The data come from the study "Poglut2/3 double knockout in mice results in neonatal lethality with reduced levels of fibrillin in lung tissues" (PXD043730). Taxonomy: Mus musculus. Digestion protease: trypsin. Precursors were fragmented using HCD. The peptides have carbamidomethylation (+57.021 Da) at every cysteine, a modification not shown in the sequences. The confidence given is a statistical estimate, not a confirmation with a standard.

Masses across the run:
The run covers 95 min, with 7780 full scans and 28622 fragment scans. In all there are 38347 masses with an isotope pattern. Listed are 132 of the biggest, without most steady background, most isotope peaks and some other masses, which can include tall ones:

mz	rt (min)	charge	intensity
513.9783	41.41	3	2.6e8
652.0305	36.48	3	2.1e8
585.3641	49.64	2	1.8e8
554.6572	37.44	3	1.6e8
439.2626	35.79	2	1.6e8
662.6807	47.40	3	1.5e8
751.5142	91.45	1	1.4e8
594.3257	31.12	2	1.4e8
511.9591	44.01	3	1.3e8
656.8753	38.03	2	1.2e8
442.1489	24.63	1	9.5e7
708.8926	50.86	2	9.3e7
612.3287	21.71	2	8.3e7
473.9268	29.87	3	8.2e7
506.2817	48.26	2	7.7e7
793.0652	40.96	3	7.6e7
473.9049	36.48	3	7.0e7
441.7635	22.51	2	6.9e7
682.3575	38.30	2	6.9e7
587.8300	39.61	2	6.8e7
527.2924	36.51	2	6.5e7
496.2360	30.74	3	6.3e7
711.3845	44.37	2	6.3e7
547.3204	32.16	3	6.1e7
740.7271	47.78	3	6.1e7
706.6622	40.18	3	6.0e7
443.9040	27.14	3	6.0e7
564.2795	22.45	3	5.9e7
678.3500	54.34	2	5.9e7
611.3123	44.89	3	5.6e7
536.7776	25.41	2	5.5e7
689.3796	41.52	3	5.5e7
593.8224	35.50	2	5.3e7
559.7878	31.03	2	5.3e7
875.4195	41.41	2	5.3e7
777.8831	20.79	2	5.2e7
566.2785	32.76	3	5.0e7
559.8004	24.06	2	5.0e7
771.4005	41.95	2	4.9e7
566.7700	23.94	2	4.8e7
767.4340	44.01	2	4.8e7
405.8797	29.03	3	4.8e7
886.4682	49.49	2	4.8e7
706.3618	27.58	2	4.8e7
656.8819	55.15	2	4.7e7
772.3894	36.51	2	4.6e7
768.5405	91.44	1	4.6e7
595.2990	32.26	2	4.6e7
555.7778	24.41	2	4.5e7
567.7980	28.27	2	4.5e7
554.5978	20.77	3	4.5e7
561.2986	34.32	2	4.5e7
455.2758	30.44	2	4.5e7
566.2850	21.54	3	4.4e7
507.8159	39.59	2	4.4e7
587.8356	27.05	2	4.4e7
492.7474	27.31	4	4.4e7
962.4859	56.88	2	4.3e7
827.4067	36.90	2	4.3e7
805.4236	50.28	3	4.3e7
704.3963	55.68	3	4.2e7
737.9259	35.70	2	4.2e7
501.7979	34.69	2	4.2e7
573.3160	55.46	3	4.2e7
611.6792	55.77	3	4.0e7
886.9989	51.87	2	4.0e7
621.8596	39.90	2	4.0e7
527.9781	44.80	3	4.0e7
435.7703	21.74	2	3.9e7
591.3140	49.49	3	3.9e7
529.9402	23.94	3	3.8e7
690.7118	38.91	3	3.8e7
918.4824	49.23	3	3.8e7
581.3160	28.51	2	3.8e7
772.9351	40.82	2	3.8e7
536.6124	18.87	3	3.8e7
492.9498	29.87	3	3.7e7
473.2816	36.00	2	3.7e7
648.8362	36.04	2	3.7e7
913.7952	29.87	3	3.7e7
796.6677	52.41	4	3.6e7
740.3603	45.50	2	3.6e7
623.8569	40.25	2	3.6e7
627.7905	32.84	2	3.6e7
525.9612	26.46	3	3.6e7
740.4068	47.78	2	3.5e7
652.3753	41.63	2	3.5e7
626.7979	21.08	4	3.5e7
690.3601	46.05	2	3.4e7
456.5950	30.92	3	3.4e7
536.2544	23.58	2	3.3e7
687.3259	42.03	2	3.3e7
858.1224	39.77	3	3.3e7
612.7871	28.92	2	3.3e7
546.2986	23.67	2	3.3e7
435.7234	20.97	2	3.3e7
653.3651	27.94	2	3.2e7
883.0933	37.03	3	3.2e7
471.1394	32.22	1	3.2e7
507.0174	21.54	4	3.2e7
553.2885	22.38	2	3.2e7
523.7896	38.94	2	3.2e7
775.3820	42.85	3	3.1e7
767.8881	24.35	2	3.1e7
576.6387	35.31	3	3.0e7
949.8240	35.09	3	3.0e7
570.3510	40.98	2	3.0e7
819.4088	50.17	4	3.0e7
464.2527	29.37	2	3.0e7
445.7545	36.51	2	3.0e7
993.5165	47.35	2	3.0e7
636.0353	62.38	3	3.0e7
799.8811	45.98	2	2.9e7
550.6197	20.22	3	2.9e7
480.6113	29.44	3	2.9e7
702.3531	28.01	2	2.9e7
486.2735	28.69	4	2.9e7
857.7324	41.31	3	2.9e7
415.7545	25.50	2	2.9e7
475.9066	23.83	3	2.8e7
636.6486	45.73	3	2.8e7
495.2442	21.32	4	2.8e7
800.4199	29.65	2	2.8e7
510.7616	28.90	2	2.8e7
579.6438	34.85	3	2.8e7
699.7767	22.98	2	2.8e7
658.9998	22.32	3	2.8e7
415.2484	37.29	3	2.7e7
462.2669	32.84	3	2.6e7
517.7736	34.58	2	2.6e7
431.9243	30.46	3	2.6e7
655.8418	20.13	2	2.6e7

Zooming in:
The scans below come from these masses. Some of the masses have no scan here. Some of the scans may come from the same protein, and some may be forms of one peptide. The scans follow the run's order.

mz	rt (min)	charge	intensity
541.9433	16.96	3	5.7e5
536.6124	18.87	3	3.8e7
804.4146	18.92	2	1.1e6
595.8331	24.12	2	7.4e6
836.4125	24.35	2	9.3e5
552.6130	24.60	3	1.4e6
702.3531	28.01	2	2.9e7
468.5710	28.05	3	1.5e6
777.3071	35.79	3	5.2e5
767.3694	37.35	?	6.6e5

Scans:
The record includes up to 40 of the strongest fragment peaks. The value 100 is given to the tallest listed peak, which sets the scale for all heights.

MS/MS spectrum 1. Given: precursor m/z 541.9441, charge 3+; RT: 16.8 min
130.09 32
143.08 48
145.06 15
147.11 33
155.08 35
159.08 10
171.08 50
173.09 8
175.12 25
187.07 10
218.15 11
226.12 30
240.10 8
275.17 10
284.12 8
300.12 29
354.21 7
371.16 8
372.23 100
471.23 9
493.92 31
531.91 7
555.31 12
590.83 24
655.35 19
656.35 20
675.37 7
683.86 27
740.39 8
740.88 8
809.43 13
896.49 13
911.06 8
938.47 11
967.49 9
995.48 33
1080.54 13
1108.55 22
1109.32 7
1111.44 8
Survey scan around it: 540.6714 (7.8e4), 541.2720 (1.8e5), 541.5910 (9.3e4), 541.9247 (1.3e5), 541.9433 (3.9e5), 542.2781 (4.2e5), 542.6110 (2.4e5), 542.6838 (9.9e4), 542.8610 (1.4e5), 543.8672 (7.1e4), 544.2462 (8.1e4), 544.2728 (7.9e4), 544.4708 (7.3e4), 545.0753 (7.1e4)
Matched peaks:
- 130.09: y1-NH3
- 145.06: b2
- 147.11: y1
- 218.15: y2
- 226.12: PGA internal
- 240.10: b3-H2O
- 275.17: y3
- 284.12: PGE internal
- 300.12: P(+15.99)GE internal
- 354.21: y4-H2O
- 371.16: P(+15.99)GEA internal
- 372.23: y4
- 493.92: y16^3
- 555.31: y12^2
- 590.83: y13^2
- 655.35: y14^2
- 683.86: y15^2
- 740.39: y16^2
- 740.88: y16^2 isotope
- 896.49: y10
Putative peptide: GSP(+15.99)GEAGRPGEAGLPGAK (confidence 0.90)
Source protein: Collagen alpha-1(I) chain (Col1a1, P11087)

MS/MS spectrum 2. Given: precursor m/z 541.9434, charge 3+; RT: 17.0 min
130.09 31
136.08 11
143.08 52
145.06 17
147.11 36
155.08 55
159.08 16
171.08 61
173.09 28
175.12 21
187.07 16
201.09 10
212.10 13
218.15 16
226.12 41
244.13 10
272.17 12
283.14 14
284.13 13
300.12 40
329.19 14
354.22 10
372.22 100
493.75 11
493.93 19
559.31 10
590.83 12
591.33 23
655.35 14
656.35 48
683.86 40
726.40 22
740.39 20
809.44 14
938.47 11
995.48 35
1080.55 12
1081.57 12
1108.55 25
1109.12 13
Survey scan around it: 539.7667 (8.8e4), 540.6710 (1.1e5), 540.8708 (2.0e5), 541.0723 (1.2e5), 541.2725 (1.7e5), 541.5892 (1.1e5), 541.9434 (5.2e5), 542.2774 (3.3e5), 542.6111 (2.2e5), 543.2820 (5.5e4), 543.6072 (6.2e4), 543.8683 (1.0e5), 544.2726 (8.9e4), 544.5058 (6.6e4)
Matched peaks:
- 130.09: y1-NH3
- 145.06: b2
- 147.11: y1
- 218.15: y2
- 226.12: PGA internal
- 284.13: PGE internal
- 300.12: P(+15.99)GE internal
- 354.22: y4-H2O
- 372.22: y4
- 493.93: y16^3
- 590.83: y13^2
- 655.35: y14^2
- 683.86: y15^2
- 740.39: y16^2
Putative peptide: GSP(+15.99)GEAGRPGEAGLPGAK (confidence 0.40); else anything else (confidence 0.60)
Source protein: Collagen alpha-1(I) chain (Col1a1, P11087), if the peptide is right

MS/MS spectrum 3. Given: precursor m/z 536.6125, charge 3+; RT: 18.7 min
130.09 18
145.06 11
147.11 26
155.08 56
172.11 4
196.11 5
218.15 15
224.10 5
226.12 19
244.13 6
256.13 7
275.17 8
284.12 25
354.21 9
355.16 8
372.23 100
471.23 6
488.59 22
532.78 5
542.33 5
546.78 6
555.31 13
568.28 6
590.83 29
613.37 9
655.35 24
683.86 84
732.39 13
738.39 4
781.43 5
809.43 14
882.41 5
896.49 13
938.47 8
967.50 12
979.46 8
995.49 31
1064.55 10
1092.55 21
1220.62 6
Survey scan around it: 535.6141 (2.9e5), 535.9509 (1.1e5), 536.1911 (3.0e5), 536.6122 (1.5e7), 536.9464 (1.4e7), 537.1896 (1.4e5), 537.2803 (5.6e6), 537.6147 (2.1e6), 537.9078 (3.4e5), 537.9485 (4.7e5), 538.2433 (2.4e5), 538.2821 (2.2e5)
Compared with scan 1, the neutral mass is about 15.99 Da lighter. The peaks in common include that scan's y2, y3, y4, y10, y12^2, y13^2, y14^2 and y15^2. Moved by the same mass, divided by the ion's charge: that scan's y16^2 to 732.39, y16^3 to 488.59.
Matched peaks:
- 130.09: y1-NH3
- 145.06: b2
- 147.11: y1
- 155.08: PG internal
- 218.15: y2
- 224.10: b3-H2O
- 226.12: PGA internal
- 275.17: y3
- 284.12: PGE internal
- 354.21: y4-H2O
- 355.16: PGEA internal
- 372.23: y4
- 488.59: y16^3
- 542.33: y6
- 555.31: y12^2
- 568.28: PGEAGR internal
- 590.83: y13^2
- 613.37: y7
- 655.35: y14^2
- 683.86: y15^2
- 732.39: y16^2
- 896.49: y10
Putative peptide: GSPGEAGRPGEAGLPGAK (confidence 0.99)
Source protein: Collagen alpha-1(I) chain (Col1a1, P11087)

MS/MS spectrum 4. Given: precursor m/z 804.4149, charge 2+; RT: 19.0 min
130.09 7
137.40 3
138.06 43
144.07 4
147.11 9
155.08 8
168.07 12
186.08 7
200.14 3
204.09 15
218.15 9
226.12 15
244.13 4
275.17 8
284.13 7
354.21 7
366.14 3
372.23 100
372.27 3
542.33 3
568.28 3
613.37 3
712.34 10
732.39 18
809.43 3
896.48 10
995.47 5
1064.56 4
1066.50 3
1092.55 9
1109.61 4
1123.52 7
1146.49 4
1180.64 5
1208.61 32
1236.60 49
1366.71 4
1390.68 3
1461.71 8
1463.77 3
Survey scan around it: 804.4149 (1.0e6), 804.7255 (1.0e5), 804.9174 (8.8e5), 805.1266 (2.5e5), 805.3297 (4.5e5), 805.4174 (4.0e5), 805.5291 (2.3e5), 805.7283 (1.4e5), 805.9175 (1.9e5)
Same neutral mass as scan 3, in a different charge state and at about the same time. The peaks in common include that scan's y1, y2, y3, y4, y6, y7, y10 and y16^2.
Matched peaks:
- 130.09: y1-NH3
- 147.11: y1
- 155.08: PG internal
- 200.14: y2-H2O
- 218.15: y2
- 226.12: PGA internal
- 275.17: y3
- 284.13: PGE internal
- 354.21: y4-H2O
- 372.23: y4
- 542.33: y6
- 613.37: y7
- 712.34: b8
- 732.39: y16^2
- 896.48: y10
- 995.47: b11
- 1066.50: b12
- 1109.61: y12
- 1123.52: b13
- 1180.64: y13
- 1208.61: a14
- 1236.60: b14
- 1366.71: y15
- 1390.68: b16
- 1461.71: b17
- 1463.77: y16
Putative peptide: GSPGEAGRPGEAGLPGAK (confidence 0.99)
Source protein: Collagen alpha-1(I) chain (Col1a1, P11087)

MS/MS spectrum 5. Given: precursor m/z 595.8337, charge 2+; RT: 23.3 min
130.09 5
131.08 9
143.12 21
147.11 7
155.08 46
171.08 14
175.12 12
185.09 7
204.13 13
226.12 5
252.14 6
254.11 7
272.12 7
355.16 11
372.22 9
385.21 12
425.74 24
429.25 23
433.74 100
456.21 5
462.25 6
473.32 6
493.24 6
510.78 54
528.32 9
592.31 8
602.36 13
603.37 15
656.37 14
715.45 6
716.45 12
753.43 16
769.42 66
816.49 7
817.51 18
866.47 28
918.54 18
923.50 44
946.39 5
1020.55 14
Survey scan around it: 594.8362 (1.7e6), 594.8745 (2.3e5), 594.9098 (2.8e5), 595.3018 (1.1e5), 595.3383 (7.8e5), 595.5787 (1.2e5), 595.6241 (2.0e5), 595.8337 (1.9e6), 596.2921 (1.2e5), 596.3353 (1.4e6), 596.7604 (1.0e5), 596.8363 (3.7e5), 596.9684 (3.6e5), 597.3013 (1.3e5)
Matched peaks:
- 130.09: y1-NH3
- 143.12: a2
- 147.11: y1
- 155.08: PG internal
- 171.08: P(+15.99)G internal
- 204.13: y2
- 226.12: GPA internal
- 252.14: PGP internal
- 372.22: y4
- 385.21: y9^2
- 429.25: y5
- 433.74: y10^2
- 462.25: y11^2
- 493.24: PGPP(+15.99)GA internal
- 510.78: y12^2
- 528.32: y6
- 592.31: b7
- 656.37: y8
- 769.42: y9
- 866.47: y10
- 923.50: y11
- 1020.55: y12
Putative peptide: GLPGPP(+15.99)GAVGPAGK (confidence 0.75); else anything else (confidence 0.25)
Source protein: Collagen alpha-1(I) chain (Col1a1, P11087), if the peptide is right

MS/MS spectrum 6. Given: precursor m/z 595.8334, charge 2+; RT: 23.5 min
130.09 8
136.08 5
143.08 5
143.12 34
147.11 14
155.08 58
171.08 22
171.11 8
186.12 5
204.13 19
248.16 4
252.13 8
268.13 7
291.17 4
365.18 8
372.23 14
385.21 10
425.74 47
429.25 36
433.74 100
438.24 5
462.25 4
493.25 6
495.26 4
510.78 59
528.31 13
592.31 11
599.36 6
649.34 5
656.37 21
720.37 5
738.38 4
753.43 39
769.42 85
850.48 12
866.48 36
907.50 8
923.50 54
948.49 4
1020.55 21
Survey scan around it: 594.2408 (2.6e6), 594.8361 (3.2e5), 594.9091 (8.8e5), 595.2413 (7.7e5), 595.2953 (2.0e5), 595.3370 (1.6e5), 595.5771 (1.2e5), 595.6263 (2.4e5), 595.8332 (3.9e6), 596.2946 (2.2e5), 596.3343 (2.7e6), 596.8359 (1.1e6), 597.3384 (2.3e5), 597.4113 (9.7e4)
Matched peaks:
- 130.09: y1-NH3
- 143.08: P(+15.99)G-CO internal
- 143.12: a2
- 147.11: y1
- 155.08: PG internal
- 171.08: P(+15.99)G internal
- 171.11: b2
- 186.12: y2-H2O
- 204.13: y2
- 252.13: PGP internal
- 268.13: GPP(+15.99) internal
- 365.18: PGPP(+15.99) internal
- 372.23: y4
- 385.21: y9^2
- 429.25: y5
- 433.74: y10^2
- 438.24: PP(+15.99)GAV internal
- 462.25: y11^2
- 493.25: PGPP(+15.99)GA internal
- 495.26: PP(+15.99)GAVG internal
- 510.78: y12^2
- 528.31: y6
- 592.31: b7
- 599.36: y7
- 656.37: y8
- 769.42: y9
- 866.48: y10
- 923.50: y11
- 1020.55: y12
Putative peptide: GLPGPP(+15.99)GAVGPAGK (confidence 0.70); else anything else (confidence 0.30)
Source protein: Collagen alpha-1(I) chain (Col1a1, P11087), if the peptide is right

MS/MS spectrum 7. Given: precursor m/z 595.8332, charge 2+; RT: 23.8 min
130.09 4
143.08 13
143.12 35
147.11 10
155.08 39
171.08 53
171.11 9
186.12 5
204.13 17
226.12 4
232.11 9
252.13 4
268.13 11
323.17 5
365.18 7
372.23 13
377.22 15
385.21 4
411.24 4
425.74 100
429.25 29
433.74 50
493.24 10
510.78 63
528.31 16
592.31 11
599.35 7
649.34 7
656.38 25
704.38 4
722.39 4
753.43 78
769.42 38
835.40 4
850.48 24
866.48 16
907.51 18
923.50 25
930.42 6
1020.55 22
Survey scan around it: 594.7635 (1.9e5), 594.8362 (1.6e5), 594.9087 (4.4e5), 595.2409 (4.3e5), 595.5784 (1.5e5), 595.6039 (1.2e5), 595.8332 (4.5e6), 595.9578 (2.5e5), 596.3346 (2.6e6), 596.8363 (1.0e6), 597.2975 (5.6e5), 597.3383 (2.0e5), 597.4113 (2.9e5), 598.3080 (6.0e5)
Matched peaks:
- 130.09: y1-NH3
- 143.08: P(+15.99)G-CO internal
- 143.12: a2
- 147.11: y1
- 155.08: GP internal
- 171.08: P(+15.99)G internal
- 171.11: b2
- 186.12: y2-H2O
- 204.13: y2
- 226.12: PGA internal
- 252.13: GPP internal
- 268.13: P(+15.99)GP internal
- 323.17: b4-H2O
- 365.18: P(+15.99)GPP internal
- 372.23: y4
- 377.22: y9^2
- 425.74: y10^2
- 429.25: y5
- 493.24: P(+15.99)GPPGA internal
- 510.78: y12^2
- 528.31: y6
- 592.31: b7
- 599.35: y7
- 656.38: y8
- 753.43: y9
- 850.48: y10
- 907.51: y11
- 1020.55: y12
Putative peptide: GLP(+15.99)GPPGAVGPAGK (confidence 0.65); else GLPGPP(+15.99)GAVGPAGK (confidence 0.10); else anything else (confidence 0.25)
Source protein: Collagen alpha-1(I) chain (Col1a1, P11087), if the peptide is right

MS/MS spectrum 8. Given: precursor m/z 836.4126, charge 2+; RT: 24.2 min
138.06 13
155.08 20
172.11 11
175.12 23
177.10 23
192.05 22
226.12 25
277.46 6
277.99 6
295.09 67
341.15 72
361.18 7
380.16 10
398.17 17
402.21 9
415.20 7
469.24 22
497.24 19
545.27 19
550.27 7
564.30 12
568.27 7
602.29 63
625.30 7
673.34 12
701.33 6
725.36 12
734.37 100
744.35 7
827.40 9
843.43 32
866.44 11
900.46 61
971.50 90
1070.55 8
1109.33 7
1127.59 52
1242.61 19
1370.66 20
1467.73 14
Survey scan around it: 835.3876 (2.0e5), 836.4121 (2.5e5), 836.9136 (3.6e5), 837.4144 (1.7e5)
Matched peaks:
- 155.08: PG internal
- 175.12: y1
- 177.10: a2
- 226.12: PGA internal
- 341.15: PGAD internal
- 361.18: y3
- 398.17: PGADG internal
- 497.24: PGADGV internal
- 545.27: y5
- 564.30: y12^2
- 602.29: y6
- 673.34: a8
- 701.33: b8
- 725.36: y16-H2O^2
- 734.37: y16^2
- 827.40: precursor-H2O^2
- 843.43: y8
- 900.46: y9
- 971.50: y10
- 1070.55: y11
- 1127.59: y12
- 1242.61: y13
- 1370.66: y15
- 1467.73: y16
Putative peptide: GFPGADGVAGP(+15.99)KGPSGER (confidence 0.70); else anything else (confidence 0.30)
Source protein: Collagen alpha-1(I) chain (Col1a1, P11087), if the peptide is right

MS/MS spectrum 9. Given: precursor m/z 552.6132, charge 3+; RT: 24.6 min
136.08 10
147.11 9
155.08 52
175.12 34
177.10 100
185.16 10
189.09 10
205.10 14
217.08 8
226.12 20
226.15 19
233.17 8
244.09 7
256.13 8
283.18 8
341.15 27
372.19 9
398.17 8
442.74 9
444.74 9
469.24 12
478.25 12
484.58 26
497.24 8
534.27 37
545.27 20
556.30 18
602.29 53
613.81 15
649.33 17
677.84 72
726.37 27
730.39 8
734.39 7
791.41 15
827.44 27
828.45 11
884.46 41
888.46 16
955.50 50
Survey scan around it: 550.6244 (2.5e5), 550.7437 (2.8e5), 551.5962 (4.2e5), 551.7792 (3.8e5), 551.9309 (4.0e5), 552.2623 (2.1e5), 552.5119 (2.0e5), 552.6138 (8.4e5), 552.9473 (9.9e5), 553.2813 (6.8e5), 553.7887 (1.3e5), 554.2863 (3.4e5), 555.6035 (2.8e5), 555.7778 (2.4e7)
Matched peaks:
- 155.08: PG internal
- 175.12: y1
- 177.10: a2
- 205.10: b2
- 226.12: PGA internal
- 226.15: PK internal
- 244.09: GAD internal
- 283.18: GPK internal
- 341.15: PGAD internal
- 398.17: PGADG internal
- 442.74: y9^2
- 469.24: y10-H2O^2
- 478.25: y10^2
- 484.58: y16^3
- 545.27: y5
- 556.30: y12^2
- 602.29: y6
- 613.81: y13^2
- 649.33: y14^2
- 677.84: y15^2
- 726.37: y16^2
- 730.39: y7
- 827.44: y8
- 884.46: y9
- 955.50: y10
Putative peptide: GFPGADGVAGPKGPSGER (confidence 0.99)
Source protein: Collagen alpha-1(I) chain (Col1a1, P11087)

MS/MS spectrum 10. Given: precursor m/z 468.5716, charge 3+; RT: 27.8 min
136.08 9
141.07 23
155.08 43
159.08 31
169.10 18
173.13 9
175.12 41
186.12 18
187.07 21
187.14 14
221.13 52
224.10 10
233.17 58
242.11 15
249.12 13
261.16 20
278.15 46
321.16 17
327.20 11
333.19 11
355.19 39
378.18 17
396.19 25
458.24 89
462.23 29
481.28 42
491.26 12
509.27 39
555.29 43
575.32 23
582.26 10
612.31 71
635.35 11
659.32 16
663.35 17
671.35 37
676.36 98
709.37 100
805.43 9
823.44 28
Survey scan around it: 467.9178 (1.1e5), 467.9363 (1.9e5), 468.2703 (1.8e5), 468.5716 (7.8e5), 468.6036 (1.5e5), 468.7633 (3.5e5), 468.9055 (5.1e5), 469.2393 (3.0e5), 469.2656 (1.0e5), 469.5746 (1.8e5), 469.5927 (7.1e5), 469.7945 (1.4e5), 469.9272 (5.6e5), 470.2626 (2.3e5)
Matched peaks:
- 155.08: PG internal
- 159.08: a2
- 175.12: y1
- 187.07: b2
- 224.10: GPS-H2O internal
- 242.11: GPS internal
- 278.15: y5^2
- 355.19: y7^2
- 396.19: PGPSG internal
- 458.24: y4
- 509.27: PGPSGL internal
- 555.29: y5
- 582.26: b7
- 612.31: y6
- 709.37: y7
- 805.43: y8-NH3
Putative peptide: GEPGPSGLPGPPGER (confidence 0.99)
Source protein: Collagen alpha-1(I) chain (Col1a1, P11087)

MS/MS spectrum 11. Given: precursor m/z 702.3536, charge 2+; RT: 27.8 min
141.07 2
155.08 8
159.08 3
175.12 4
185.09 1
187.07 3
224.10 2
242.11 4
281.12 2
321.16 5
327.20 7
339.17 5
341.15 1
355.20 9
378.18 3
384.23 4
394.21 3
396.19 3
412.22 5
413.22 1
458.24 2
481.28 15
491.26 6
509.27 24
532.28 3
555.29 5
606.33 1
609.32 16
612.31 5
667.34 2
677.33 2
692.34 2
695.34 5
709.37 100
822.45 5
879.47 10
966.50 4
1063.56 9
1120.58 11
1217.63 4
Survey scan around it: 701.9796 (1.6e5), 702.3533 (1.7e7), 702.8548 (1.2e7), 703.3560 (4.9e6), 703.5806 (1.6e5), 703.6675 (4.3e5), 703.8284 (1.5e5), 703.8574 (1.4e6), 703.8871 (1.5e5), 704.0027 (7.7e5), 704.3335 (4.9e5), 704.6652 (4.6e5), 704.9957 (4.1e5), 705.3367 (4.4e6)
The same neutral mass as scan 10, at another charge and at about the same time. Shared peaks include that scan's b2, y1, y4, y5, y6 and y7.
Matched peaks:
- 155.08: PG internal
- 159.08: a2
- 175.12: y1
- 185.09: PS internal
- 187.07: b2
- 224.10: GPS-H2O internal
- 242.11: GPS internal
- 339.17: PGPS internal
- 341.15: b4
- 355.20: PSGL internal
- 396.19: PGPSG internal
- 458.24: y4
- 509.27: PGPSGL internal
- 532.28: y11^2
- 555.29: y5
- 609.32: y13^2
- 612.31: y6
- 667.34: a8
- 677.33: b8-H2O
- 692.34: y7-NH3
- 695.34: b8
- 709.37: y7
- 822.45: y8
- 879.47: y9
- 966.50: y10
- 1063.56: y11
- 1120.58: y12
- 1217.63: y13
Putative peptide: GEPGPSGLPGPPGER (confidence 0.99)
Source protein: Collagen alpha-1(I) chain (Col1a1, P11087)

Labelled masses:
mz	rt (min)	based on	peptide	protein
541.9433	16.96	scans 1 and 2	GSP(+15.99)GEAGRPGEAGLPGAK	Col1a1
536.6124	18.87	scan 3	GSPGEAGRPGEAGLPGAK	Col1a1
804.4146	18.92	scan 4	GSPGEAGRPGEAGLPGAK	Col1a1
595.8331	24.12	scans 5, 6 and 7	GLPGPP(+15.99)GAVGPAGK (uncertain)	Col1a1, if the peptide is right
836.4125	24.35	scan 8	GFPGADGVAGP(+15.99)KGPSGER (uncertain)	Col1a1, if the peptide is right
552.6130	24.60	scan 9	GFPGADGVAGPKGPSGER	Col1a1
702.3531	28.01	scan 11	GEPGPSGLPGPPGER	Col1a1
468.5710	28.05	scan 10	GEPGPSGLPGPPGER	Col1a1
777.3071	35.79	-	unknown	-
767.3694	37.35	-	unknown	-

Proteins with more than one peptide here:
- Scans 1, 3, 4, 9, 10 and 11: 3 peptides of Collagen alpha-1(I) chain (Col1a1, P11087). These scans cover residues 462-476, 483-500 and 510-527 of its 1453 residues. Scans 2, 5, 6, 7 and 8 may belong here too.